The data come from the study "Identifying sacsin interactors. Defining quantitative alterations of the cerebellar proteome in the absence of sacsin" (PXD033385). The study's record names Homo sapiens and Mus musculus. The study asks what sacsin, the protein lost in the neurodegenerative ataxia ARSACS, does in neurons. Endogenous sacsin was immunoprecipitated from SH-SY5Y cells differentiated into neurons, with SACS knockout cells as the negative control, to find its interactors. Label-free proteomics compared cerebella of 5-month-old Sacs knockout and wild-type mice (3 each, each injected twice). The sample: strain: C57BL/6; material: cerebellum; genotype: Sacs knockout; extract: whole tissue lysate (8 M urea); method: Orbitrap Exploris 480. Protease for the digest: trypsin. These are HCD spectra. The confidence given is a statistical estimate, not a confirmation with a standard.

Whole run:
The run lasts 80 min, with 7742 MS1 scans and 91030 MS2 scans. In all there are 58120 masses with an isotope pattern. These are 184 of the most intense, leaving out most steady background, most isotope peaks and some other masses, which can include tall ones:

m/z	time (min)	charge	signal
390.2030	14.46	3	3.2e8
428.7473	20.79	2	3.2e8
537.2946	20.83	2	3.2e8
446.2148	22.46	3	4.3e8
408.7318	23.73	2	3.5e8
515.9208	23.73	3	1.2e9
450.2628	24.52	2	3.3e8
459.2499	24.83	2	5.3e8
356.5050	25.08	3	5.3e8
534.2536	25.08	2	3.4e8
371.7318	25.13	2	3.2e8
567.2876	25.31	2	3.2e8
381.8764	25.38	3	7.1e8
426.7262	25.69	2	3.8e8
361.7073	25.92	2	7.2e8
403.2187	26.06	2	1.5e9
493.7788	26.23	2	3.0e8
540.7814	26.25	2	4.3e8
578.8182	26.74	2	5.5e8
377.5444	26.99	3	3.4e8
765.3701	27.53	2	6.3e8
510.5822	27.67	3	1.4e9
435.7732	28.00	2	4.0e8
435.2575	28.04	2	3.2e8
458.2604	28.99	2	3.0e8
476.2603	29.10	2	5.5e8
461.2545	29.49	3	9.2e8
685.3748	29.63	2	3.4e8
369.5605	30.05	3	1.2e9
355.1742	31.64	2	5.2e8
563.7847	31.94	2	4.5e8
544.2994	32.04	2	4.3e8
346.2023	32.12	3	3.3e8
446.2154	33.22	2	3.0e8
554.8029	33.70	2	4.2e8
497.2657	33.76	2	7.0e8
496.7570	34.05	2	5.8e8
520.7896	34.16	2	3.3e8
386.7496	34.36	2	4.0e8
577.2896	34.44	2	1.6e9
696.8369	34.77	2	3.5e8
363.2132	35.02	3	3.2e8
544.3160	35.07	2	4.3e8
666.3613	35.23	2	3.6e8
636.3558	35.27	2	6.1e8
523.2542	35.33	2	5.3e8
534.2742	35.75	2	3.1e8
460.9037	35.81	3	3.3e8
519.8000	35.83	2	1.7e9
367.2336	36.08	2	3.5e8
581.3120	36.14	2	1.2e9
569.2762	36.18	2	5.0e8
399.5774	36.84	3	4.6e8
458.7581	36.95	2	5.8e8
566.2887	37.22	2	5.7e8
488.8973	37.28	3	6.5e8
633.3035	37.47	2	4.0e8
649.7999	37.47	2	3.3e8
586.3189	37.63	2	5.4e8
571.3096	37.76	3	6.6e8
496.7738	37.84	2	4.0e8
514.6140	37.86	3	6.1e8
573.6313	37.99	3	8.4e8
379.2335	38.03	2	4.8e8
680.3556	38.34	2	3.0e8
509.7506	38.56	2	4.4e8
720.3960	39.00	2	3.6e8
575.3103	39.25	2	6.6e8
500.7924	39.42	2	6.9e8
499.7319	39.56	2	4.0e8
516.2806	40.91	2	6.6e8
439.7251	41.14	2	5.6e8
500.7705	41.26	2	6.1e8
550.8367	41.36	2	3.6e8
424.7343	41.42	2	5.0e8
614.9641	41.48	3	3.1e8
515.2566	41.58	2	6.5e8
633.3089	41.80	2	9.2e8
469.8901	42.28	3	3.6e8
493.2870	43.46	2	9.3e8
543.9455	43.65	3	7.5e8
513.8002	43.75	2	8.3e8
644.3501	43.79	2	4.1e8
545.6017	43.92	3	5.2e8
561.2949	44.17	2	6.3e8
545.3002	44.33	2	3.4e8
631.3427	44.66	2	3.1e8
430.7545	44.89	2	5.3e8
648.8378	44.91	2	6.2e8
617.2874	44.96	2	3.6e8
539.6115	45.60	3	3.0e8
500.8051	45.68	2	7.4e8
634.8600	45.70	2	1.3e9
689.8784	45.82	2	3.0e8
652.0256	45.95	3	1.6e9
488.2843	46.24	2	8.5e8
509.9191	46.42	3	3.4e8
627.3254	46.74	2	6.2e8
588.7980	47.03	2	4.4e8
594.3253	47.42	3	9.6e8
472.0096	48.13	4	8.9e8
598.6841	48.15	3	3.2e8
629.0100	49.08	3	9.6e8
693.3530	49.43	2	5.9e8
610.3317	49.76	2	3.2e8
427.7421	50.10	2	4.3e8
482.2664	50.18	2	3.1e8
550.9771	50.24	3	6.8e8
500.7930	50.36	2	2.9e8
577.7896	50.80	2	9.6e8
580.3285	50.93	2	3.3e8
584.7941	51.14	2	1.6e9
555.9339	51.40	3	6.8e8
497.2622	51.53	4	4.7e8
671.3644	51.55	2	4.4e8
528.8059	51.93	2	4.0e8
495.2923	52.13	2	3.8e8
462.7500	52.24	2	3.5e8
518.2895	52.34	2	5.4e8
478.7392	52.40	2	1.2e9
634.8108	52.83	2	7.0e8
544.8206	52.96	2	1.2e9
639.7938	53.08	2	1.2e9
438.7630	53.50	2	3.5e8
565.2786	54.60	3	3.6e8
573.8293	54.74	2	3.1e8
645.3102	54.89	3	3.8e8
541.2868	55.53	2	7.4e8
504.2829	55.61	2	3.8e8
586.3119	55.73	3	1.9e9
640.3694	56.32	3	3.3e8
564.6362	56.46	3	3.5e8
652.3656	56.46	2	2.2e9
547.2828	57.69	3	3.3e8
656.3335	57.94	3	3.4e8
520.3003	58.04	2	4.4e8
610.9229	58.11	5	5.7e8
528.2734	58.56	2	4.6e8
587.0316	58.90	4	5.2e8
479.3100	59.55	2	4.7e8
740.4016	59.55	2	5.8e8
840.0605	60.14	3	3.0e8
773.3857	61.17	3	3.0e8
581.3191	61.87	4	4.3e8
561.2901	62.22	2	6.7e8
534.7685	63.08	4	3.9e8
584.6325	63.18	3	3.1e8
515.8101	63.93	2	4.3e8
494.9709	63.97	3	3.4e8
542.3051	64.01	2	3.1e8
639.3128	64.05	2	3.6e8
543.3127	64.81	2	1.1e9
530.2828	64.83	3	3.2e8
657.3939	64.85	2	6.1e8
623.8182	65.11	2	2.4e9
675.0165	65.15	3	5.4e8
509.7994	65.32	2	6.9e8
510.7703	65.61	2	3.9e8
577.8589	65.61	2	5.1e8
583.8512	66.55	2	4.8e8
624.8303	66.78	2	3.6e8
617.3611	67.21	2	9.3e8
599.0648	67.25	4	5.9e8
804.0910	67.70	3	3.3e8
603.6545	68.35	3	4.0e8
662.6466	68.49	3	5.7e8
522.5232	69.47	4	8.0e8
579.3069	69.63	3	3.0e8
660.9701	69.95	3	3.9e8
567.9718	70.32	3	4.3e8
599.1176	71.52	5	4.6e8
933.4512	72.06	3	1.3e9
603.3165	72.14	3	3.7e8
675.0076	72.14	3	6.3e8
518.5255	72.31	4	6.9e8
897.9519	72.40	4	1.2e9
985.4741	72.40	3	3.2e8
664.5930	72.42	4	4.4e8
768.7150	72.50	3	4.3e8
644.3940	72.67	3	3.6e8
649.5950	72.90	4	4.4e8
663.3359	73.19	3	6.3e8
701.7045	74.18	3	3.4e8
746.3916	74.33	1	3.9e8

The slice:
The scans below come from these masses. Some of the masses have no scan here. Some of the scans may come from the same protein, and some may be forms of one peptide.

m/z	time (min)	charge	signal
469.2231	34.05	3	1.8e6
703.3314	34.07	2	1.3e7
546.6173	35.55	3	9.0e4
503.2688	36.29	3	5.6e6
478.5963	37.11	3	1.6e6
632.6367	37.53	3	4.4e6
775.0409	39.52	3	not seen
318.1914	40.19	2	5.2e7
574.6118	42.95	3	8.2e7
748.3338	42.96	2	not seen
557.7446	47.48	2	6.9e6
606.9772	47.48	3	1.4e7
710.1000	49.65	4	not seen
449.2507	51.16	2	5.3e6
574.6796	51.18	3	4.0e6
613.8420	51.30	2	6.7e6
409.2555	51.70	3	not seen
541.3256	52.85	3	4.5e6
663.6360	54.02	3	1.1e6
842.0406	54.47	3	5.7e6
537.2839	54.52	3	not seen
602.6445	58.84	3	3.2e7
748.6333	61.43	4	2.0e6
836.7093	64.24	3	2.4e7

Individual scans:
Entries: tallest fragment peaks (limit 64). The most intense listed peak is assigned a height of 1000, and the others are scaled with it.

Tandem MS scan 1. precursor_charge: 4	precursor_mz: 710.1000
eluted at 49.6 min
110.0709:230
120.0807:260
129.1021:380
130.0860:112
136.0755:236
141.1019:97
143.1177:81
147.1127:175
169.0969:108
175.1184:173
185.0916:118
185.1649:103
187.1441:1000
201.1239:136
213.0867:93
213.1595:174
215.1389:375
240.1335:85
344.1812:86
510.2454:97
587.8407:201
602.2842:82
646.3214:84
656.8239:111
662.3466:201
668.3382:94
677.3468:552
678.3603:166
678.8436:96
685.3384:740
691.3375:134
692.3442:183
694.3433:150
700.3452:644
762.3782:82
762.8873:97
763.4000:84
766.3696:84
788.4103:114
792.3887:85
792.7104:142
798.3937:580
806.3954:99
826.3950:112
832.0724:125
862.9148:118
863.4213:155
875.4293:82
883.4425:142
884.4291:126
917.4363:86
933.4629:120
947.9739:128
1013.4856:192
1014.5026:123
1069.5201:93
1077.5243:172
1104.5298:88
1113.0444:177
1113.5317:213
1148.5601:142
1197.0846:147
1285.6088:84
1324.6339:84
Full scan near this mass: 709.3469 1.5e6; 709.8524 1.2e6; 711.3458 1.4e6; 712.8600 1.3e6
Potential peptides:
* TLETPAAQMEGFLNRKHEWEAHNK, probability 0.90
From: Spectrin beta chain, non-erythrocytic 1 (Sptbn1, Q62261)
Peak labels:
m/z 147.1127: y1
m/z 883.4425: y14(2+)
m/z 947.9739: y15(2+)
m/z 1013.4856: y16(2+)
m/z 1077.5243: y17(2+)
m/z 1113.0444: y18(2+)
m/z 1148.5601: y19(2+)
m/z 1197.0846: y20(2+)
m/z 798.3937: y20(3+)
m/z 832.0724: y21(3+)
m/z 215.1389: b2
m/z 344.1812: b3
m/z 685.3384: b18(3+)
m/z 129.1021: y1-H2O
m/z 130.0860: y1-NH3
m/z 766.3696: y6-H2O
m/z 1104.5298: y18-NH3(2+)
m/z 187.1441: a2
m/z 141.1019: internal-PA-CO
m/z 169.0969: internal-PA
m/z 240.1335: internal-PAA
m/z 110.0709: imm. H
m/z 120.0807: imm. F

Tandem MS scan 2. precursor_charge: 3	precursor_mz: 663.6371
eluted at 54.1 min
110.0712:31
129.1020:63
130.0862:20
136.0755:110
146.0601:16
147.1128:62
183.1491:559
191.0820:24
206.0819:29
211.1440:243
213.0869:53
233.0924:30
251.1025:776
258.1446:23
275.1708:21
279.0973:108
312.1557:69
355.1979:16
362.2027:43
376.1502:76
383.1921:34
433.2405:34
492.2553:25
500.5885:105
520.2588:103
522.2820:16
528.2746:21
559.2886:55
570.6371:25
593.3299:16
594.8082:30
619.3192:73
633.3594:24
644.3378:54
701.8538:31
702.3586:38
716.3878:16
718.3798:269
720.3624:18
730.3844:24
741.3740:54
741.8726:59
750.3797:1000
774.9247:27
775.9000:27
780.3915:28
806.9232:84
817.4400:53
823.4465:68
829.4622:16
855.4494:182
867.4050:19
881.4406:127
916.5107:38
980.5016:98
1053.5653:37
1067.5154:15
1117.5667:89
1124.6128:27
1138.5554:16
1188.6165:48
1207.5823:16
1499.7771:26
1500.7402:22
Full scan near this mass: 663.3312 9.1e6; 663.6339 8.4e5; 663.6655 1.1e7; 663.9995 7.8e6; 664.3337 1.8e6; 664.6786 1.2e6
Potential peptides:
* DYC[Carbamidomethyl]DNSRYNILEEVAK, probability 0.90
From: Nitric oxide synthase 1 (Nos1, Q9Z0J4)
Peak labels:
m/z 147.1128: y1
m/z 718.3798: y12(2+)
m/z 775.9000: y13(2+)
m/z 279.0973: b2
m/z 129.1020: y1-H2O
m/z 130.0862: y1-NH3
m/z 251.1025: a2
m/z 136.0755: imm. Y
Probably mixed in: DYPLPDVAHVTM[Oxidation]LSASQK, 3+, precursor 663.33. Ions: y2 275.1708, y3 362.2027, b3 376.1502, y4 433.2405, y6 633.3594, y7 780.3915, y8 881.4406, y9 980.5016, y10 1117.5667

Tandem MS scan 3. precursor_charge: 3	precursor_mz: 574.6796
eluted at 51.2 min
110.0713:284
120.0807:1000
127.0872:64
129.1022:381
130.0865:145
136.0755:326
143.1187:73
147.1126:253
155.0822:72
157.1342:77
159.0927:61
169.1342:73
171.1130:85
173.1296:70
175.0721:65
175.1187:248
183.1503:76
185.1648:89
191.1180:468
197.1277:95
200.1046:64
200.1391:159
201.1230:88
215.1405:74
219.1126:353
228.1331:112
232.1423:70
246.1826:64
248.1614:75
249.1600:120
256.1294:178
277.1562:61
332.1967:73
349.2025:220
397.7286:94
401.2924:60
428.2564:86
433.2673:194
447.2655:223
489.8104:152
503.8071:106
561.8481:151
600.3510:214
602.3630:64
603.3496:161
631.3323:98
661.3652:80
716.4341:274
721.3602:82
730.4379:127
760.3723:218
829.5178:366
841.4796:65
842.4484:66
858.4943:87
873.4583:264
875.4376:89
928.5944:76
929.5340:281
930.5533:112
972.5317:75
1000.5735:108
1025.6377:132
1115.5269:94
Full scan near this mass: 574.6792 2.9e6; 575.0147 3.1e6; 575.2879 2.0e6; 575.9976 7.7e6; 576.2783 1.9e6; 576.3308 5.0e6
Potential peptides:
* ERVSKPPVIISDLIR, probability 0.99
From: Nitric oxide synthase 1 (Nos1, Q9Z0J4)
Peak labels:
m/z 175.1187: y1
m/z 401.2924: y3
m/z 603.3496: y5
m/z 716.4341: y6
m/z 829.5178: y7
m/z 928.5944: y8
m/z 1025.6377: y9
m/z 561.8481: y10(2+)
m/z 600.3510: b5
m/z 349.2025: b6(2+)
m/z 397.7286: b7(2+)
m/z 447.2655: b8(2+)
m/z 503.8071: b9(2+)
m/z 661.3652: b12(2+)

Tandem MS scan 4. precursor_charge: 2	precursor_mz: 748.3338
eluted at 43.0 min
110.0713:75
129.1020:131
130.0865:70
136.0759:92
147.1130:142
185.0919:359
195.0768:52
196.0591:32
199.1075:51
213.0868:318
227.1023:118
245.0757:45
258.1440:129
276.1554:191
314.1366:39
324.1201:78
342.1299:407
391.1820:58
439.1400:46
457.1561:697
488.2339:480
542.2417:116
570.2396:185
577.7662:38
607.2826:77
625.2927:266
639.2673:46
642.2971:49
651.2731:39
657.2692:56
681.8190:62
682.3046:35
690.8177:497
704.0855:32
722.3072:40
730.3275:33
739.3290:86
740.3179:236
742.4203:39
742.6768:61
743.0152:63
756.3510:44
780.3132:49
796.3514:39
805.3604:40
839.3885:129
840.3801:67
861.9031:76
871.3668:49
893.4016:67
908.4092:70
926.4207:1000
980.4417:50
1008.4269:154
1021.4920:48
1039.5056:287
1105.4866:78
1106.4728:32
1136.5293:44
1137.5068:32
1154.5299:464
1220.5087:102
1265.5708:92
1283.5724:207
Potential peptides:
* DPEDISVDHPDEK, probability 0.99
From: Spectrin beta chain, non-erythrocytic 1 (Sptbn1, Q62261)
Peak labels:
m/z 147.1130: y1
m/z 276.1554: y2
m/z 391.1820: y3
m/z 488.2339: y4
m/z 625.2927: y5
m/z 740.3179: y6
m/z 839.3885: y7
m/z 926.4207: y8
m/z 1039.5056: y9
m/z 1154.5299: y10
m/z 577.7662: y10(2+)
m/z 1283.5724: y11
m/z 642.2971: y11(2+)
m/z 690.8177: y12(2+)
m/z 213.0868: b2
m/z 342.1299: b3
m/z 457.1561: b4
m/z 570.2396: b5
m/z 657.2692: b6
m/z 871.3668: b8
m/z 1008.4269: b9
m/z 1105.4866: b10
m/z 1220.5087: b11
m/z 129.1020: y1-H2O
m/z 130.0865: y1-NH3
m/z 258.1440: y2-H2O
m/z 607.2826: y5-H2O
m/z 722.3072: y6-H2O
m/z 908.4092: y8-H2O
m/z 1021.4920: y9-H2O
m/z 1136.5293: y10-H2O
m/z 1137.5068: y10-NH3
m/z 1265.5708: y11-H2O
m/z 682.3046: y12-NH3(2+)
m/z 195.0768: b2-H2O
m/z 324.1201: b3-H2O
m/z 639.2673: b6-H2O
m/z 185.0919: a2
m/z 314.1366: a3
m/z 542.2417: a5
m/z 739.3290: prec-H2O(2+)
m/z 199.1075: internal-PE-CO
m/z 227.1023: internal-PE
m/z 245.0757: internal-ED
m/z 110.0713: imm. H

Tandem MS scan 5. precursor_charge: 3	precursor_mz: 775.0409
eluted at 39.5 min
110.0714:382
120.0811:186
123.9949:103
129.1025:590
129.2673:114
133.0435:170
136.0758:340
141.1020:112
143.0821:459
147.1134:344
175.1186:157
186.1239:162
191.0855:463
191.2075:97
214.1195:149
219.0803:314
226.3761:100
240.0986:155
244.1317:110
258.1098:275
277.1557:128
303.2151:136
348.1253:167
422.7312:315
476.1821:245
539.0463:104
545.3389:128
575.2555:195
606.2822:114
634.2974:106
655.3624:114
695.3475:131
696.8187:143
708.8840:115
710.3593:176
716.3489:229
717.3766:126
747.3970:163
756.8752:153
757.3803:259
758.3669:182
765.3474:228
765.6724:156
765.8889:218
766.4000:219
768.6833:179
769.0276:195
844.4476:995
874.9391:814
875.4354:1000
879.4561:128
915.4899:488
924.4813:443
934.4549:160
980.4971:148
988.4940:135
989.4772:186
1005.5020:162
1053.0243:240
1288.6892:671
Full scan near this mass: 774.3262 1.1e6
Potential peptides:
* SMEQVCGGDKPYIAPSDLERK, probability 0.99
From: Atlastin-2 (Atl2, Q6PA06)
Peak labels:
m/z 147.1134: y1
m/z 303.2151: y2
m/z 545.3389: y4
m/z 747.3970: y6
m/z 844.4476: y7
m/z 422.7312: y7(2+)
m/z 915.4899: y8
m/z 1288.6892: y11
m/z 708.8840: y12(2+)
m/z 766.4000: y13(2+)
m/z 874.9391: y16(2+)
m/z 924.4813: y17(2+)
m/z 988.4940: y18(2+)
m/z 1053.0243: y19(2+)
m/z 219.0803: b2
m/z 348.1253: b3
m/z 476.1821: b4
m/z 575.2555: b5
m/z 129.1025: y1-H2O
m/z 191.0855: a2
m/z 769.0276: prec-H2O(3+)
m/z 240.0986: internal-EQ-H2O
m/z 244.1317: internal-DK
m/z 258.1098: internal-EQ
m/z 277.1557: internal-YI
m/z 136.0758: imm. Y
m/z 875.4354: y16(2+) isotope

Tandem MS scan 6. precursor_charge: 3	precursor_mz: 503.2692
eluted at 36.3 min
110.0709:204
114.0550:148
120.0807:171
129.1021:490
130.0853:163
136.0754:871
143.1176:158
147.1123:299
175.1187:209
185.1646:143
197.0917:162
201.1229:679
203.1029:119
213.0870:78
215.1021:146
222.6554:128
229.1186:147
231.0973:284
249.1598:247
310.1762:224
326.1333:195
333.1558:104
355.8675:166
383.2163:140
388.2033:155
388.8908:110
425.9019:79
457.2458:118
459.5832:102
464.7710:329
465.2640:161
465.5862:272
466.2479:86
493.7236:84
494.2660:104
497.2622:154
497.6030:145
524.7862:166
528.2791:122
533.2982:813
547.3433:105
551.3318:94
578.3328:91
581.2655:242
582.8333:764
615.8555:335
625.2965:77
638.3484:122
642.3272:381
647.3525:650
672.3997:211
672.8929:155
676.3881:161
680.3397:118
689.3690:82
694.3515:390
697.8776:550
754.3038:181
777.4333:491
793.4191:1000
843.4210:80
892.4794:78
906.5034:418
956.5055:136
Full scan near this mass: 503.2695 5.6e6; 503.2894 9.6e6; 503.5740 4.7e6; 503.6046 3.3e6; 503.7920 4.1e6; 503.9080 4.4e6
Potential peptides:
* [Acetyl]-ATEVHNLQELRR, probability 0.99
From: Golgin subfamily A member 7B (GOLGA7B, Q9D428)
Peak labels:
m/z 175.1187: y1
m/z 222.6554: y3(2+)
m/z 464.7710: y7(2+)
m/z 533.2982: y8(2+)
m/z 582.8333: y9(2+)
m/z 388.8908: y9(3+)
m/z 647.3525: y10(2+)
m/z 697.8776: y11(2+)
m/z 465.5862: y11(3+)
m/z 114.0550: b1
m/z 215.1021: b2
m/z 524.7862: y8-NH3(2+)
m/z 638.3484: y10-H2O(2+)
m/z 689.3690: y11-NH3(2+)
m/z 197.0917: b2-H2O
m/z 326.1333: b3-H2O
m/z 497.2622: prec-H2O(3+)
m/z 110.0709: imm. H

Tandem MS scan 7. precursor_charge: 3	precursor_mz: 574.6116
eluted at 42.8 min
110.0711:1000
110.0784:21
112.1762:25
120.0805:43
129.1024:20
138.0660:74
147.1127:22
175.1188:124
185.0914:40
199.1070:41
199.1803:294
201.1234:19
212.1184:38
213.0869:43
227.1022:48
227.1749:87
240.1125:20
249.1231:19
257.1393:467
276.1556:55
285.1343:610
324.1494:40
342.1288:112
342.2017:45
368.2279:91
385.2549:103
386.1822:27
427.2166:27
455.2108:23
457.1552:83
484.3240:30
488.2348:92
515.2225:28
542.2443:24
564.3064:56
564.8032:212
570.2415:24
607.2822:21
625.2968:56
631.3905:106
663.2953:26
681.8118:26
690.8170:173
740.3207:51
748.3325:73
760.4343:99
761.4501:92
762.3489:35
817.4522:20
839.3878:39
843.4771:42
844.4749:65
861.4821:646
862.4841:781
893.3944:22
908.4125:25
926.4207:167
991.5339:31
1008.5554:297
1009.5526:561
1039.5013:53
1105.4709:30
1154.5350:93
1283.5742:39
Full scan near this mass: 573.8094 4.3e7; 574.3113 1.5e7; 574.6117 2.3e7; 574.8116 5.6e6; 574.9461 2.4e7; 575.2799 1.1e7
Compared with scan 4, the neutral mass is about 226.16 Da heavier. Shared peaks include that scan's y5, y6, y7, y8, y9, y10, y11 and y12(2+).
Potential peptides:
* LLDPEDISVDHPDEK, probability 0.99
From: Spectrin beta chain, non-erythrocytic 1 (Sptbn1, Q62261)
Peak labels:
m/z 147.1127: y1
m/z 276.1556: y2
m/z 488.2348: y4
m/z 625.2968: y5
m/z 740.3207: y6
m/z 839.3878: y7
m/z 926.4207: y8
m/z 1039.5013: y9
m/z 1154.5350: y10
m/z 1283.5742: y11
m/z 690.8170: y12(2+)
m/z 748.3325: y13(2+)
m/z 227.1749: b2
m/z 342.2017: b3
m/z 129.1024: y1-H2O
m/z 607.2822: y5-H2O
m/z 908.4125: y8-H2O
m/z 681.8118: y12-H2O(2+)
m/z 199.1803: a2
m/z 342.1288: internal-DPE
m/z 455.2108: internal-LDPE
m/z 457.1552: internal-DPED
m/z 542.2443: internal-PEDIS
m/z 110.0711: imm. H
Probably mixed in: HFTEFVPLR, 2+, precursor 573.31. Ions: y1 175.1188, b2 285.1343, y3 385.2549, b3 386.1822, y4 484.3240, b4 515.2225, y5 631.3905, y6 760.4343, y7 861.4821, y8 1008.5554

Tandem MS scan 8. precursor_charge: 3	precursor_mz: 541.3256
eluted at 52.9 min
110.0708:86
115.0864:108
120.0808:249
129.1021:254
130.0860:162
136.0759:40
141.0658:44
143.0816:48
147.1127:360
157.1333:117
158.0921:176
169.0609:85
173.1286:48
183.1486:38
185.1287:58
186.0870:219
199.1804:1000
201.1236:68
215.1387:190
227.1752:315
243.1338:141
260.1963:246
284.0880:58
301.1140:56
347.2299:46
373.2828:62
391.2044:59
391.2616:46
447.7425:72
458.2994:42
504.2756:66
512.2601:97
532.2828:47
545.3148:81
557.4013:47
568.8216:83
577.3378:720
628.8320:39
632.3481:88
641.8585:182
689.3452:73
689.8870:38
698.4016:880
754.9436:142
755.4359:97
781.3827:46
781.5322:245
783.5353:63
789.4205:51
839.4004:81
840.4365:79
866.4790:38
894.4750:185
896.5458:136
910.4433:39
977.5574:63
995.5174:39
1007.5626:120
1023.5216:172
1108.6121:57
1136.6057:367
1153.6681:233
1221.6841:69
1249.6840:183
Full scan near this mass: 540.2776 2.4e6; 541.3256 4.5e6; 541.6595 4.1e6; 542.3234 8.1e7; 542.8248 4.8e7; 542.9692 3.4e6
Potential peptides:
* LILEPNNRDIALLK, probability 0.99
From: Plasminogen (Plg, P20918)
Peak labels:
m/z 147.1127: y1
m/z 260.1963: y2
m/z 373.2828: y3
m/z 557.4013: y5
m/z 1153.6681: y10
m/z 577.3378: y10(2+)
m/z 641.8585: y11(2+)
m/z 698.4016: y12(2+)
m/z 754.9436: y13(2+)
m/z 227.1752: b2
m/z 1249.6840: b11
m/z 129.1021: y1-H2O
m/z 130.0860: y1-NH3
m/z 568.8216: y10-NH3(2+)
m/z 689.8870: y12-NH3(2+)
m/z 199.1804: a2
m/z 157.1333: internal-IA-CO
m/z 185.1287: internal-IA
m/z 215.1387: internal-LE-CO
m/z 243.1338: internal-LE

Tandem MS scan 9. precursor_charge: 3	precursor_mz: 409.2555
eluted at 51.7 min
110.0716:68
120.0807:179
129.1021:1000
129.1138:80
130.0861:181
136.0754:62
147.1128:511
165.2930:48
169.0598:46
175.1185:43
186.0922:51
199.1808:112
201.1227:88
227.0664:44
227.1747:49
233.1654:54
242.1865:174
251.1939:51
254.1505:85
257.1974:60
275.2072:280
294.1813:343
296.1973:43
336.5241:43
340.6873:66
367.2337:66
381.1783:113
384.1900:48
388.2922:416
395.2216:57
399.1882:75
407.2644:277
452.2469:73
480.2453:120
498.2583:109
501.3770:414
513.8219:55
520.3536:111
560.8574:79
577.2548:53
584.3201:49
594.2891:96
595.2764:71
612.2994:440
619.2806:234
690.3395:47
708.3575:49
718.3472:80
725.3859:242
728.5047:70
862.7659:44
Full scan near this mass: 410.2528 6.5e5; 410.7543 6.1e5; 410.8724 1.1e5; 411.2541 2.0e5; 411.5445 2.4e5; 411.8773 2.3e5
Potential peptides:
* DLT[Dehydrated]SVNILLKK, probability 0.45
* DLTS[Dehydrated]VNILLKK, probability 0.25
* D[Dehydrated]LTSVNILLKK, probability 0.15
From: Spectrin beta chain, non-erythrocytic 1 (Sptbn1, Q62261) (or a close relative)
Peak labels under the best match:
m/z 147.1128: y1
m/z 275.2072: y2
m/z 388.2922: y3
m/z 501.3770: y4
m/z 251.1939: y4(2+)
m/z 728.5047: y6
m/z 399.1882: b4
m/z 498.2583: b5
m/z 612.2994: b6
m/z 725.3859: b7
m/z 129.1021: y1-H2O
m/z 130.0861: y1-NH3
m/z 257.1974: y2-H2O
m/z 381.1783: b4-H2O
m/z 480.2453: b5-H2O
m/z 594.2891: b6-H2O
m/z 595.2764: b6-NH3
m/z 708.3575: b7-NH3
m/z 201.1227: a2
m/z 199.1808: internal-IL-CO
m/z 227.1747: internal-IL
m/z 242.1865: internal-LK
m/z 384.1900: internal-T[Dehydrated]SVN

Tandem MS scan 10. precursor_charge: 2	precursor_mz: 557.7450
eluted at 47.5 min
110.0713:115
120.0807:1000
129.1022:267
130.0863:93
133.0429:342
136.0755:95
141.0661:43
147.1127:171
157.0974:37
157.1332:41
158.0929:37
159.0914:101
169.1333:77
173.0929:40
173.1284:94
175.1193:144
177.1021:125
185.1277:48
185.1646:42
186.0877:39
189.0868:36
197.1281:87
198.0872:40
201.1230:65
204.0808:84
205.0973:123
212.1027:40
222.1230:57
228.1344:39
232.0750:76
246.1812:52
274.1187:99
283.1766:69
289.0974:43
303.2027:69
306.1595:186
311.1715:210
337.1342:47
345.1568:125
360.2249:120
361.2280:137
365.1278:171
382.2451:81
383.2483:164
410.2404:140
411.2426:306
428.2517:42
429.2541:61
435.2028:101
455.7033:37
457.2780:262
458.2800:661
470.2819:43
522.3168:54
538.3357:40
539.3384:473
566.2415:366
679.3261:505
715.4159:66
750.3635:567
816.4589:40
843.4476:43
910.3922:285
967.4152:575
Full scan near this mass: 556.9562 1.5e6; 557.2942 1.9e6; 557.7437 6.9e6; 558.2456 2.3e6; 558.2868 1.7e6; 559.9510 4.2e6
Potential peptides:
* FGC[Carbamidomethyl]ALMEMR, probability 0.99
From: Nitric oxide synthase 1 (Nos1, Q9Z0J4)
Peak labels:
m/z 175.1193: y1
m/z 306.1595: y2
m/z 435.2028: y3
m/z 566.2415: y4
m/z 679.3261: y5
m/z 750.3635: y6
m/z 910.3922: y7
m/z 455.7033: y7(2+)
m/z 967.4152: y8
m/z 205.0973: b2
m/z 365.1278: b3
m/z 158.0929: y1-NH3
m/z 177.1021: a2
m/z 337.1342: a3
m/z 157.1332: internal-AL-CO
m/z 185.1277: internal-AL
m/z 204.0808: internal-C[Carbamidomethyl]A-CO
m/z 232.0750: internal-C[Carbamidomethyl]A
m/z 289.0974: internal-GC[Carbamidomethyl]A
m/z 345.1568: internal-C[Carbamidomethyl]AL
m/z 120.0807: imm. F
m/z 133.0429: imm. C(cam)

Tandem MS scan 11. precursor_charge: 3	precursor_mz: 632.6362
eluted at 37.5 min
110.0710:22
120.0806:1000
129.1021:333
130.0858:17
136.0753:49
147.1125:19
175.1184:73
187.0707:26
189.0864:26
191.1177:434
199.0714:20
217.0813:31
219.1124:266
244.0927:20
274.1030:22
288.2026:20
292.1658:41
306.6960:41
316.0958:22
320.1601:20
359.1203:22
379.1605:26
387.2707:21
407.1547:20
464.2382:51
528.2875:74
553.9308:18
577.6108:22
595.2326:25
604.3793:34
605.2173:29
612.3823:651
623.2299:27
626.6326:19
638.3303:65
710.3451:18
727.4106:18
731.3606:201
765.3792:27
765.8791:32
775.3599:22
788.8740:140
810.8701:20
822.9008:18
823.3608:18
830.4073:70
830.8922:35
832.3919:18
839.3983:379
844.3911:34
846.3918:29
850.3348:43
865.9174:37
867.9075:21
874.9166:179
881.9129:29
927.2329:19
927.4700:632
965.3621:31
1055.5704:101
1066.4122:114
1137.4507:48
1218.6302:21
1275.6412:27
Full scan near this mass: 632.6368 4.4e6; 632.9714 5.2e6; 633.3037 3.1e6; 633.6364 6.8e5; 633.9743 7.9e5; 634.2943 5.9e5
Potential peptides:
* FATDGEGYKPCDPQVIR, probability 0.99
From: Spectrin beta chain, non-erythrocytic 1 (Sptbn1, Q62261)
Peak labels:
m/z 175.1184: y1
m/z 288.2026: y2
m/z 387.2707: y3
m/z 612.3823: y5
m/z 306.6960: y5(2+)
m/z 727.4106: y6
m/z 927.4700: y8
m/z 464.2382: y8(2+)
m/z 1055.5704: y9
m/z 528.2875: y9(2+)
m/z 1218.6302: y10
m/z 1275.6412: y11
m/z 638.3303: y11(2+)
m/z 731.3606: y13(2+)
m/z 788.8740: y14(2+)
m/z 839.3983: y15(2+)
m/z 874.9166: y16(2+)
m/z 219.1124: b2
m/z 320.1601: b3
m/z 830.8922: y15-NH3(2+)
m/z 865.9174: y16-H2O(2+)
m/z 191.1177: a2
m/z 292.1658: a3
m/z 626.6326: prec-H2O(3+)
m/z 187.0707: internal-GE
m/z 189.0864: internal-TD-CO
m/z 199.0714: internal-TD-H2O
m/z 217.0813: internal-TD
m/z 244.0927: internal-GEG
m/z 274.1030: internal-TDG
m/z 316.0958: internal-PCD
m/z 359.1203: internal-DGEG
m/z 407.1547: internal-GEGY
m/z 120.0806: imm. F
m/z 136.0753: imm. Y

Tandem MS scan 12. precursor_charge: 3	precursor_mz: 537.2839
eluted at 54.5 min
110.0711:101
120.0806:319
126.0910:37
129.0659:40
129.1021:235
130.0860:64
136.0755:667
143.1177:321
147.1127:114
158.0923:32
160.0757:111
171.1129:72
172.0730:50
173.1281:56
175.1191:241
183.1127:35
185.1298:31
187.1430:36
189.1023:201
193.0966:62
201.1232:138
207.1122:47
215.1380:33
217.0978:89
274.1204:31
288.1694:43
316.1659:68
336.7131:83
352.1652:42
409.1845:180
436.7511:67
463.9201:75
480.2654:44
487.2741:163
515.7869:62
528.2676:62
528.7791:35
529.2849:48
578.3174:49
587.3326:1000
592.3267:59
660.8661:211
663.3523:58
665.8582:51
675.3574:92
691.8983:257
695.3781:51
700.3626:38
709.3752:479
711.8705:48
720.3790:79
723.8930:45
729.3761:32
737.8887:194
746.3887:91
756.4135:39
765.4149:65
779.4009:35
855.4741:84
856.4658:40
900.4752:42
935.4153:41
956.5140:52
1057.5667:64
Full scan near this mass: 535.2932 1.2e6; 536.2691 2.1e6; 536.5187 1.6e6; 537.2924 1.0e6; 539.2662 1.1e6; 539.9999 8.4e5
Potential peptides:
* GYS[Dehydrated]FVTTAEREIVR, probability 0.90
From: Actin, alpha cardiac muscle 1 (Actc1, P68033) (or a close relative)
Peak labels:
m/z 175.1191: y1
m/z 336.7131: y5(2+)
m/z 436.7511: y7(2+)
m/z 487.2741: y8(2+)
m/z 587.3326: y10(2+)
m/z 660.8661: y11(2+)
m/z 695.3781: y12(2+)
m/z 463.9201: y12(3+)
m/z 158.0923: y1-NH3
m/z 855.4741: y7-NH3
m/z 956.5140: y8-NH3
m/z 1057.5667: y9-NH3
m/z 529.2849: y9-NH3(2+)
m/z 193.0966: a2
m/z 173.1281: internal-VT-CO
m/z 183.1127: internal-VT-H2O
m/z 189.1023: internal-S[Dehydrated]F-CO
m/z 201.1232: internal-VT
m/z 217.0978: internal-S[Dehydrated]F
m/z 316.1659: internal-S[Dehydrated]FV
m/z 120.0806: imm. F
m/z 136.0755: imm. Y

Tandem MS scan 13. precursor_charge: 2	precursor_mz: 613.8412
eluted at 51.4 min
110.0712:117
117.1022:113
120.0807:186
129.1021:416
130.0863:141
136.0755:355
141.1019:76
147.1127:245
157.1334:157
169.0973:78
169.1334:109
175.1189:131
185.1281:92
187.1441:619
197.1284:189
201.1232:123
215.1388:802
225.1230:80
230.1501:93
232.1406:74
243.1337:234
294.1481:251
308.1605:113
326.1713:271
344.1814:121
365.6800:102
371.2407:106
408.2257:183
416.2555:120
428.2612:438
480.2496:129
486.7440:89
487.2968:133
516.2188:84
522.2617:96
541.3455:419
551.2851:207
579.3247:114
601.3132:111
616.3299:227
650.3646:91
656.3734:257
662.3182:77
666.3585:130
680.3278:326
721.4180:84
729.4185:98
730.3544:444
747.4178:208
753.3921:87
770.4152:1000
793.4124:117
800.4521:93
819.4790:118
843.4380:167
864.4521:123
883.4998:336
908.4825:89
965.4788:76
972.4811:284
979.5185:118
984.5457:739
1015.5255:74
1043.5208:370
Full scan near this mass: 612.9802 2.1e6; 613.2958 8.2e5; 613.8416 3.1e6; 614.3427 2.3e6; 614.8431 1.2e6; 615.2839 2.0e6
Potential peptides: unassigned

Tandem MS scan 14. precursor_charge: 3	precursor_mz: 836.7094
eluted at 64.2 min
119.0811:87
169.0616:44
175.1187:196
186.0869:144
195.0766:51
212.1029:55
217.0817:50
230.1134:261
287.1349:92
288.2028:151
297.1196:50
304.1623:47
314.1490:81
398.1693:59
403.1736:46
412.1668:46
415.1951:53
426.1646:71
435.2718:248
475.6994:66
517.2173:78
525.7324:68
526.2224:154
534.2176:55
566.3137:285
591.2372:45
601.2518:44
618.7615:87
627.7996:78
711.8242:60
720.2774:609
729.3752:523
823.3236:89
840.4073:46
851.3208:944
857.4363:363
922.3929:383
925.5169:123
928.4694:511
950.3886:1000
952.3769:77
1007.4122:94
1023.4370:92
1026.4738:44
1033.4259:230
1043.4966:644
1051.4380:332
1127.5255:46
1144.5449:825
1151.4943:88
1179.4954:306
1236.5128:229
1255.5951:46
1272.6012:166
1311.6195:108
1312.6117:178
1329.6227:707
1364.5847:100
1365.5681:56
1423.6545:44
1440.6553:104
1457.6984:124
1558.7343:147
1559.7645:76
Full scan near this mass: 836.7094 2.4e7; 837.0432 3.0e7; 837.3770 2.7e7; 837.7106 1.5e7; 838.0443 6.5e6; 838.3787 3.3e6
Potential peptides:
* MRDMGEMVTQGQTDAQYMFLR, probability 0.99
From: Spectrin beta chain, non-erythrocytic 1 (Sptbn1, Q62261)
Peak labels:
m/z 175.1187: y1
m/z 288.2028: y2
m/z 435.2718: y3
m/z 566.3137: y4
m/z 729.3752: y5
m/z 857.4363: y6
m/z 928.4694: y7
m/z 1043.4966: y8
m/z 1144.5449: y9
m/z 1272.6012: y10
m/z 1329.6227: y11
m/z 1558.7343: y13
m/z 403.1736: b3
m/z 534.2176: b4
m/z 591.2372: b5
m/z 720.2774: b6
m/z 851.3208: b7
m/z 426.1646: b7(2+)
m/z 950.3886: b8
m/z 475.6994: b8(2+)
m/z 1051.4380: b9
m/z 526.2224: b9(2+)
m/z 1179.4954: b10
m/z 1236.5128: b11
m/z 618.7615: b11(2+)
m/z 1364.5847: b12
m/z 840.4073: y6-NH3
m/z 1026.4738: y8-NH3
m/z 1127.5255: y9-NH3
m/z 627.7996: y10-H2O(2+)
m/z 1311.6195: y11-H2O
m/z 1440.6553: y12-NH3
m/z 1033.4259: b9-H2O
m/z 517.2173: b9-H2O(2+)
m/z 823.3236: a7
m/z 922.3929: a8
m/z 1023.4370: a9
m/z 1151.4943: a10
m/z 186.0869: internal-QG
m/z 212.1029: internal-TQ-H2O
m/z 217.0817: internal-TD
m/z 230.1134: internal-TQ
m/z 287.1349: internal-TQG
m/z 415.1951: internal-TQGQ

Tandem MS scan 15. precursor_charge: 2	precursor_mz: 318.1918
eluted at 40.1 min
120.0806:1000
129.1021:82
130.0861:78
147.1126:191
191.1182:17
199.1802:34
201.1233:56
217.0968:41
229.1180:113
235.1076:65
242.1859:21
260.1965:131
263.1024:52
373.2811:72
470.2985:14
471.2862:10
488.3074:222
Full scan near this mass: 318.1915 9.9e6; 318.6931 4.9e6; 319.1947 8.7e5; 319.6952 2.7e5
Potential peptides: unidentified

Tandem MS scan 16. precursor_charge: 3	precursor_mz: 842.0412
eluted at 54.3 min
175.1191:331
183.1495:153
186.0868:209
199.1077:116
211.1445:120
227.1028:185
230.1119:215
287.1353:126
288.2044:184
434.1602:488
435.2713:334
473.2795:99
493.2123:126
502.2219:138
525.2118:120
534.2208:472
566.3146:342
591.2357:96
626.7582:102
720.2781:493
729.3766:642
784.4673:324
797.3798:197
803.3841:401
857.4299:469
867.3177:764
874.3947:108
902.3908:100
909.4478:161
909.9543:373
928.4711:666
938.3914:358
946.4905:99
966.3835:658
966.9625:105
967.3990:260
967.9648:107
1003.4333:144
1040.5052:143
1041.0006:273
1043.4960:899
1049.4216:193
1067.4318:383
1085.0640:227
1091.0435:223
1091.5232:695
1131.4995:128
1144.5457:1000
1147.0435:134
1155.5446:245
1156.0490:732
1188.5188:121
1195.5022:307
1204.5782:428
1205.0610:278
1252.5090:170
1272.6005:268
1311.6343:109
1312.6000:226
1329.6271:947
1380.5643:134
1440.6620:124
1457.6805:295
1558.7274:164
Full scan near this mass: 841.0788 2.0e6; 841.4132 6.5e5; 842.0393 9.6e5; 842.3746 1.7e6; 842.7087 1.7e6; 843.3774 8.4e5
Relative to scan 14, this peptide measures about 16.00 Da heavier. The peaks in common include that scan's y5, y6, y7, y8, y9, y10, y11 and y13. Shifted by that mass, divided by the ion's charge: scan 14's b7 to 867.3177, b7(2+) to 434.1602, b8 to 966.3835, b9 to 1067.4318, b10 to 1195.5022.
Potential peptides:
* MRDMGEM[Oxidation]VTQGQTDAQYMFLR, probability 0.98
From: Spectrin beta chain, non-erythrocytic 1 (Sptbn1, Q62261)
Peak labels:
m/z 175.1191: y1
m/z 288.2044: y2
m/z 435.2713: y3
m/z 566.3146: y4
m/z 729.3766: y5
m/z 857.4299: y6
m/z 928.4711: y7
m/z 1043.4960: y8
m/z 1144.5457: y9
m/z 1272.6005: y10
m/z 1329.6271: y11
m/z 1457.6805: y12
m/z 1558.7274: y13
m/z 534.2208: b4
m/z 591.2357: b5
m/z 720.2781: b6
m/z 867.3177: b7
m/z 434.1602: b7(2+)
m/z 966.3835: b8
m/z 1067.4318: b9
m/z 1195.5022: b10
m/z 1252.5090: b11
m/z 626.7582: b11(2+)
m/z 1380.5643: b12
m/z 1311.6343: y11-H2O
m/z 1312.6000: y11-NH3
m/z 1440.6620: y12-NH3
m/z 1188.5188: y20-NH3(2+)
m/z 902.3908: b8-CH4SO
m/z 1003.4333: b9-CH4SO
m/z 1049.4216: b9-H2O
m/z 525.2118: b9-H2O(2+)
m/z 938.3914: a8
m/z 186.0868: internal-QG
m/z 230.1119: internal-TQ
m/z 287.1353: internal-TQG

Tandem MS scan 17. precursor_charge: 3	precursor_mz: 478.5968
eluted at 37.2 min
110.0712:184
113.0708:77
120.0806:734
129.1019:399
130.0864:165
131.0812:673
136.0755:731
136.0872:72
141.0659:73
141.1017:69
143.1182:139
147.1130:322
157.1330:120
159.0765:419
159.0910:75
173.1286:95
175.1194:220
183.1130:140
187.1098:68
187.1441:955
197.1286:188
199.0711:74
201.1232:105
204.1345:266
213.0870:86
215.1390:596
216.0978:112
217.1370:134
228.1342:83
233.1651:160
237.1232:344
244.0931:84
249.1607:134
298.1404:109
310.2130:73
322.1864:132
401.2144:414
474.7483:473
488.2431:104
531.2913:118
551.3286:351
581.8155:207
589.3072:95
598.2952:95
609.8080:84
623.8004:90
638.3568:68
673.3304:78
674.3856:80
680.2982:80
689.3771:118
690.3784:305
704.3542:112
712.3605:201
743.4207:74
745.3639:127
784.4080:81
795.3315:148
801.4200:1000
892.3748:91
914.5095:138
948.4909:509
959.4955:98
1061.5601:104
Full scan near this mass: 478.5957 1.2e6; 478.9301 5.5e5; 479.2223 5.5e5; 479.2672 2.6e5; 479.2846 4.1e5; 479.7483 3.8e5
Potential peptides:
* SAITIFPQRTDGK, probability 0.99
From: Nitric oxide synthase 1 (Nos1, Q9Z0J4)
Peak labels:
m/z 147.1130: y1
m/z 204.1345: y2
m/z 801.4200: y7
m/z 401.2144: y7(2+)
m/z 948.4909: y8
m/z 474.7483: y8(2+)
m/z 531.2913: y9(2+)
m/z 581.8155: y10(2+)
m/z 638.3568: y11(2+)
m/z 159.0765: b2
m/z 129.1019: y1-H2O
m/z 130.0864: y1-NH3
m/z 187.1098: y2-NH3
m/z 141.0659: b2-H2O
m/z 131.0812: a2
m/z 187.1441: internal-IT-CO
m/z 197.1286: internal-IT-H2O
m/z 215.1390: internal-IT
m/z 598.2952: internal-PQRTD
m/z 120.0806: imm. F

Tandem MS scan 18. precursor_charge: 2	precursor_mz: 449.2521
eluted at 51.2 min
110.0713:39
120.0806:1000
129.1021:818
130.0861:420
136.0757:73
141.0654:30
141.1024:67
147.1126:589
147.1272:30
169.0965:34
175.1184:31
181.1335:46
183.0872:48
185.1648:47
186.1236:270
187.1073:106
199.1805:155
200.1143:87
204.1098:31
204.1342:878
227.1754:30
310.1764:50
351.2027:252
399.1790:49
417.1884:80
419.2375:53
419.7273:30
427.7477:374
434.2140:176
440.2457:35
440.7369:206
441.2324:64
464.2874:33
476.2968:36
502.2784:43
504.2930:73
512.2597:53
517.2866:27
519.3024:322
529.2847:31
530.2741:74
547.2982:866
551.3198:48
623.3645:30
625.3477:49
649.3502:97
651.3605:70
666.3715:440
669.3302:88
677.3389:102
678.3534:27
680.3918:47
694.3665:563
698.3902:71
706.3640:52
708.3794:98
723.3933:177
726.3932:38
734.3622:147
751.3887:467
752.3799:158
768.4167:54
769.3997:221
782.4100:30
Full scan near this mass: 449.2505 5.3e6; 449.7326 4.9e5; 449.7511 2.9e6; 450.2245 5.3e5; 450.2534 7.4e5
Potential peptides:
* [Carbamyl]-RFSLFGK, probability 0.90
From: Spectrin beta chain, non-erythrocytic 1 (Sptbn1, Q62261) (or a close relative)
Peak labels:
m/z 147.1126: y1
m/z 204.1342: y2
m/z 351.2027: y3
m/z 464.2874: y4
m/z 551.3198: y5
m/z 698.3902: y6
m/z 200.1143: b1
m/z 434.2140: b3
m/z 547.2982: b4
m/z 694.3665: b5
m/z 751.3887: b6
m/z 129.1021: y1-H2O
m/z 130.0861: y1-NH3
m/z 186.1236: y2-H2O
m/z 187.1073: y2-NH3
m/z 417.1884: b3-NH3
m/z 529.2847: b4-H2O
m/z 530.2741: b4-NH3
m/z 677.3389: b5-NH3
m/z 734.3622: b6-NH3
m/z 519.3024: a4
m/z 666.3715: a5
m/z 723.3933: a6
m/z 440.2457: prec-H2O(2+)
m/z 440.7369: prec-NH3(2+)
m/z 120.0806: imm. F

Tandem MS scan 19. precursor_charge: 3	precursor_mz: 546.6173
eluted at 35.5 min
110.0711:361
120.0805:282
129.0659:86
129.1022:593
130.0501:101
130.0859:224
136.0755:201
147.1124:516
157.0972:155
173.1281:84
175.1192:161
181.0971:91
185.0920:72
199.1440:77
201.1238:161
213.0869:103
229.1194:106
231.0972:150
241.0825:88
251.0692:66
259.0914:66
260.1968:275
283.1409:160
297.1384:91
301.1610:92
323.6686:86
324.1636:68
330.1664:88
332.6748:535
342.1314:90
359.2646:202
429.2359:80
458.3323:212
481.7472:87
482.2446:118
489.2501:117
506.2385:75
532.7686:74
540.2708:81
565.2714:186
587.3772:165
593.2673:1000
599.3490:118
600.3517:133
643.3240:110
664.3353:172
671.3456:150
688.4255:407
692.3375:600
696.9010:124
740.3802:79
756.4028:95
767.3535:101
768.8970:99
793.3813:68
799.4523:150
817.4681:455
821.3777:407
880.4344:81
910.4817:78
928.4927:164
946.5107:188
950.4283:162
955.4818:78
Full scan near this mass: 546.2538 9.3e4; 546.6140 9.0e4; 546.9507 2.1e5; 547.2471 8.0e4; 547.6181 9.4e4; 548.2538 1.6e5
Potential peptides:
* SGRYEVEETEVVIK, probability 0.99
From: Caldesmon 1 (Cald1, E9QA16)
Peak labels:
m/z 147.1124: y1
m/z 260.1968: y2
m/z 359.2646: y3
m/z 458.3323: y4
m/z 587.3772: y5
m/z 688.4255: y6
m/z 817.4681: y7
m/z 946.5107: y8
m/z 301.1610: b3
m/z 593.2673: b5
m/z 297.1384: b5(2+)
m/z 692.3375: b6
m/z 821.3777: b7
m/z 950.4283: b8
m/z 129.1022: y1-H2O
m/z 130.0859: y1-NH3
m/z 799.4523: y7-H2O
m/z 928.4927: y8-H2O
m/z 565.2714: a5
m/z 793.3813: a7
m/z 199.1440: internal-VV
m/z 201.1238: internal-EV-CO
m/z 213.0869: internal-ET-H2O
m/z 229.1194: internal-EV
m/z 231.0972: internal-ET
m/z 241.0825: internal-EE-H2O
m/z 259.0914: internal-EE
m/z 330.1664: internal-TEV
m/z 429.2359: internal-TEVV
m/z 506.2385: internal-GRYE
m/z 136.0755: imm. Y

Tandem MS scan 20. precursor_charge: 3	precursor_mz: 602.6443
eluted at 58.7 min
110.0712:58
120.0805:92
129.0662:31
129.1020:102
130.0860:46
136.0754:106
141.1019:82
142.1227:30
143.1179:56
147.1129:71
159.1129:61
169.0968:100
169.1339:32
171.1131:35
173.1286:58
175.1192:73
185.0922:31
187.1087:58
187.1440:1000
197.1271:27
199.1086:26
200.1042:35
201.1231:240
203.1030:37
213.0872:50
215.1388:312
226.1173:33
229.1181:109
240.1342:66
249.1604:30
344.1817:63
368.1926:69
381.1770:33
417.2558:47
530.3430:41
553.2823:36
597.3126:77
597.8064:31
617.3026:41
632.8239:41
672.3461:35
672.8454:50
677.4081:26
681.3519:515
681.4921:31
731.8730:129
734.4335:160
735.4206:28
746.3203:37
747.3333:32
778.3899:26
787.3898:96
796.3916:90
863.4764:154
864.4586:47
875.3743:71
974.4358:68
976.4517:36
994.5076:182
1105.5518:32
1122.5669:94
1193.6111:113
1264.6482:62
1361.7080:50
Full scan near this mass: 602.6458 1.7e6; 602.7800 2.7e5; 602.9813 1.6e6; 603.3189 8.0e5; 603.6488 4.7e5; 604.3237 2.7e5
Relative to scan 1, the neutral mass is about 1031.46 Da lighter. The peaks in common include that scan's b2, b3 and y1. Moved by the same mass, divided by the ion's charge: scan 1's y18(2+) to 597.3126 (y10(2+) here), y19(2+) to 632.8239 (y11(2+) here), y20(2+) to 681.3519 (y12(2+) here).
Potential peptides:
* TLETPAAQMEGFLNRK, probability 0.99
From: Spectrin beta chain, non-erythrocytic 1 (Sptbn1, Q62261)
Peak labels:
m/z 147.1129: y1
m/z 417.2558: y3
m/z 530.3430: y4
m/z 677.4081: y5
m/z 734.4335: y6
m/z 863.4764: y7
m/z 994.5076: y8
m/z 1122.5669: y9
m/z 1193.6111: y10
m/z 597.3126: y10(2+)
m/z 1264.6482: y11
m/z 632.8239: y11(2+)
m/z 1361.7080: y12
m/z 681.3519: y12(2+)
m/z 731.8730: y13(2+)
m/z 796.3916: y14(2+)
m/z 215.1388: b2
m/z 344.1817: b3
m/z 129.1020: y1-H2O
m/z 130.0860: y1-NH3
m/z 1105.5518: y9-NH3
m/z 553.2823: y9-NH3(2+)
m/z 672.3461: y12-H2O(2+)
m/z 672.8454: y12-NH3(2+)
m/z 787.3898: y14-H2O(2+)
m/z 197.1271: b2-H2O
m/z 187.1440: a2
m/z 141.1019: internal-PA-CO
m/z 169.0968: internal-PA
m/z 171.1131: internal-TP-CO
m/z 199.1086: internal-TP
m/z 200.1042: internal-AQ
m/z 240.1342: internal-PAA
m/z 368.1926: internal-PAAQ
m/z 120.0805: imm. F

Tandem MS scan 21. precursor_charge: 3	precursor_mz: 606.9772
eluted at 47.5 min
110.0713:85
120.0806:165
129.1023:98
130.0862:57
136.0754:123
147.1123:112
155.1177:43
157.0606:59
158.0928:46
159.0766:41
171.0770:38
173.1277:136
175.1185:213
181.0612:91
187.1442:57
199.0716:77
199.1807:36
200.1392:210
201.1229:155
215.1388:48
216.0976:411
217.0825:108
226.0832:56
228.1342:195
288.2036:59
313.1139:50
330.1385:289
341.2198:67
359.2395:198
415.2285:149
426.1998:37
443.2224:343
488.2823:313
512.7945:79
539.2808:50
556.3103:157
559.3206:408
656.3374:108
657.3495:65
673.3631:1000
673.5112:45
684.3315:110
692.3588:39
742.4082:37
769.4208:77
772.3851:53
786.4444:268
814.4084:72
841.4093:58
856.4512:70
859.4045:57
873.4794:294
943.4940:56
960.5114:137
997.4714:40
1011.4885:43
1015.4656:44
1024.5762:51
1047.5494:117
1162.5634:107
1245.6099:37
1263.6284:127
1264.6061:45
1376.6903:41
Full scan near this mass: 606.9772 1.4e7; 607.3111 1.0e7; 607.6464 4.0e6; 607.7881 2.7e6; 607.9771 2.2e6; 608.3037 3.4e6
Potential peptides:
* SQNIITDSSSLNAEAIR, probability 0.99
From: Spectrin beta chain, non-erythrocytic 1 (Sptbn1, Q62261)
Peak labels:
m/z 175.1185: y1
m/z 288.2036: y2
m/z 359.2395: y3
m/z 488.2823: y4
m/z 559.3206: y5
m/z 673.3631: y6
m/z 786.4444: y7
m/z 873.4794: y8
m/z 960.5114: y9
m/z 1047.5494: y10
m/z 1162.5634: y11
m/z 1263.6284: y12
m/z 1376.6903: y13
m/z 216.0976: b2
m/z 330.1385: b3
m/z 443.2224: b4
m/z 556.3103: b5
m/z 657.3495: b6
m/z 772.3851: b7
m/z 859.4045: b8
m/z 158.0928: y1-NH3
m/z 656.3374: y6-NH3
m/z 769.4208: y7-NH3
m/z 856.4512: y8-NH3
m/z 943.4940: y9-NH3
m/z 1245.6099: y12-H2O
m/z 199.0716: b2-NH3
m/z 313.1139: b3-NH3
m/z 426.1998: b4-NH3
m/z 539.2808: b5-NH3
m/z 841.4093: b8-H2O
m/z 1015.4656: b10-H2O
m/z 415.2285: a4
m/z 173.1277: internal-SL-CO
m/z 187.1442: internal-IT-CO
m/z 200.1392: internal-NI-CO
m/z 201.1229: internal-SL
m/z 215.1388: internal-IT
m/z 217.0825: internal-TD
m/z 228.1342: internal-NI
m/z 341.2198: internal-NII

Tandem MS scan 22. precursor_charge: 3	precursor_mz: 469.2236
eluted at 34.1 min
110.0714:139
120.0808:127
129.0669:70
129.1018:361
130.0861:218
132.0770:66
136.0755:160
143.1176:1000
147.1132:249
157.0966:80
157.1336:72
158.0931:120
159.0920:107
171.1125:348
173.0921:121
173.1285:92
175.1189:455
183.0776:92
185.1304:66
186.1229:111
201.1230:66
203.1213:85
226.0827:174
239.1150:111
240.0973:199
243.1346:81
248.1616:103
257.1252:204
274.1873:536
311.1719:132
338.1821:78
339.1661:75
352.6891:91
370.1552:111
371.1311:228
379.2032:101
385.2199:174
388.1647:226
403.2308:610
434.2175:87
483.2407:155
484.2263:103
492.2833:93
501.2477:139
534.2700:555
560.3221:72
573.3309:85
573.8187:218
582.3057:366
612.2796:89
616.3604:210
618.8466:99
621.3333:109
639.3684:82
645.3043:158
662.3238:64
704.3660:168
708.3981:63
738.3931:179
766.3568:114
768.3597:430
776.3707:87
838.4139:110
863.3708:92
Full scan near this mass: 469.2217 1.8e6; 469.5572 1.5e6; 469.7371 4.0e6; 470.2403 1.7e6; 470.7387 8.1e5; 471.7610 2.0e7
Potential peptides:
* QQMLENQMEVR, probability 0.99
From: Spectrin beta chain, non-erythrocytic 1 (Sptbn1, Q62261)
Peak labels:
m/z 175.1189: y1
m/z 274.1873: y2
m/z 403.2308: y3
m/z 534.2700: y4
m/z 662.3238: y5
m/z 776.3707: y6
m/z 257.1252: b2
m/z 388.1647: b3
m/z 501.2477: b4
m/z 158.0931: y1-NH3
m/z 385.2199: y3-H2O
m/z 645.3043: y5-NH3
m/z 239.1150: b2-H2O
m/z 240.0973: b2-NH3
m/z 370.1552: b3-H2O
m/z 483.2407: b4-H2O
m/z 484.2263: b4-NH3
m/z 612.2796: b5-H2O

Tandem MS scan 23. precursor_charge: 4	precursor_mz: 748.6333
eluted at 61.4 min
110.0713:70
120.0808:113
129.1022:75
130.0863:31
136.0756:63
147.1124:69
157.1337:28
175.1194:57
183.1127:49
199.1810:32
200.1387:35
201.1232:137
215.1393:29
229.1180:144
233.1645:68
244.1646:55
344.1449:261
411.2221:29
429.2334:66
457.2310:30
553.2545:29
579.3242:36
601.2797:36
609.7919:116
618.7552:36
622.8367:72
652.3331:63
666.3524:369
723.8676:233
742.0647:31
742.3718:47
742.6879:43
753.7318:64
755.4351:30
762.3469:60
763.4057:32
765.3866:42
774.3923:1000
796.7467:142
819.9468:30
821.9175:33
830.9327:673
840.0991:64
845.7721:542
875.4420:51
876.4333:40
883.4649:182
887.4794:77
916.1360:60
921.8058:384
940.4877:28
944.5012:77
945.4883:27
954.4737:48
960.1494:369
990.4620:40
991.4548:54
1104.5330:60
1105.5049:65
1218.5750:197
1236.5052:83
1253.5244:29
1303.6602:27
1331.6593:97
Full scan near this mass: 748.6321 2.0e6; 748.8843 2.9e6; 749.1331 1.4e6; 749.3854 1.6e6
Potential peptides:
* IDDIFERSQNIITDSSSLNAEAIRQR, probability 0.99
From: Spectrin beta chain, non-erythrocytic 1 (Sptbn1, Q62261)
Peak labels:
m/z 175.1194: y1
m/z 215.1393: y5(3+)
m/z 579.3242: y10(2+)
m/z 622.8367: y11(2+)
m/z 666.3524: y12(2+)
m/z 723.8676: y13(2+)
m/z 774.3923: y14(2+)
m/z 830.9327: y15(2+)
m/z 887.4794: y16(2+)
m/z 944.5012: y17(2+)
m/z 753.7318: y20(3+)
m/z 796.7467: y21(3+)
m/z 845.7721: y22(3+)
m/z 883.4649: y23(3+)
m/z 921.8058: y24(3+)
m/z 960.1494: y25(3+)
m/z 229.1180: b2
m/z 344.1449: b3
m/z 457.2310: b4
m/z 1104.5330: b9
m/z 1218.5750: b10
m/z 609.7919: b10(2+)
m/z 1331.6593: b11
m/z 940.4877: y8-NH3
m/z 765.3866: y14-H2O(2+)
m/z 601.2797: b10-NH3(2+)
m/z 201.1232: a2
m/z 429.2334: a4
m/z 1303.6602: a11
m/z 120.0808: imm. F

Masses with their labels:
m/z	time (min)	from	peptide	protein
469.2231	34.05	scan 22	QQMLENQMEVR	Sptbn1
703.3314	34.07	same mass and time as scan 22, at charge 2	QQMLENQMEVR	Sptbn1
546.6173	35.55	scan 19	SGRYEVEETEVVIK	Cald1
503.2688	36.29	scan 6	[Acetyl]-ATEVHNLQELRR	GOLGA7B
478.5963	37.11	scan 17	SAITIFPQRTDGK	Nos1
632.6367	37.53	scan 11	FATDGEGYKPCDPQVIR	Sptbn1
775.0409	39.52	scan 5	SMEQVCGGDKPYIAPSDLERK	Atl2
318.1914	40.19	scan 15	unknown	-
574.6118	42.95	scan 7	LLDPEDISVDHPDEK	Sptbn1
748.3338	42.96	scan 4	DPEDISVDHPDEK	Sptbn1
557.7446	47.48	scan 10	FGC[Carbamidomethyl]ALMEMR	Nos1
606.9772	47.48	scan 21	SQNIITDSSSLNAEAIR	Sptbn1
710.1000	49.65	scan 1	TLETPAAQMEGFLNRKHEWEAHNK	Sptbn1
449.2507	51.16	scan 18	[Carbamyl]-RFSLFGK	Sptbn1 (or a close relative)
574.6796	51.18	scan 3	ERVSKPPVIISDLIR	Nos1
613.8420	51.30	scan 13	unknown	-
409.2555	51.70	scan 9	DLT[Dehydrated]SVNILLKK (site uncertain)	Sptbn1 (or a close relative)
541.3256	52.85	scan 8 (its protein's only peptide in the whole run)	LILEPNNRDIALLK	Plg (rests on one peptide)
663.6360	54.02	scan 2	DYC[Carbamidomethyl]DNSRYNILEEVAK	Nos1
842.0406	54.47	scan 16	MRDMGEM[Oxidation]VTQGQTDAQYMFLR	Sptbn1
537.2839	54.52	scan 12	GYS[Dehydrated]FVTTAEREIVR	Actc1 (or a close relative)
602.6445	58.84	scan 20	TLETPAAQMEGFLNRK	Sptbn1
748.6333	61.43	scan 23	IDDIFERSQNIITDSSSLNAEAIRQR	Sptbn1
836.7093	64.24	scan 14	MRDMGEMVTQGQTDAQYMFLR	Sptbn1

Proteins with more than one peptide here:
- Scans 1, 4, 7, 9, 11, 14, 16, 18, 20, 21, 22 and 23: 11 peptides of Spectrin beta chain, non-erythrocytic 1 (Sptbn1, Q62261). These scans cover residues 250-264, 594-610, 1121-1141, 1411-1432, 1541-1566, 2191-2214 and 2355-2361 of its 2363 residues. 2 of the peptides could also come from a close relative.
- Scans 2, 3, 10 and 17: 4 peptides of Nitric oxide synthase 1 (Nos1, Q9Z0J4). These scans cover residues 34-48, 457-469, 597-612 and 821-829 of its 1429 residues.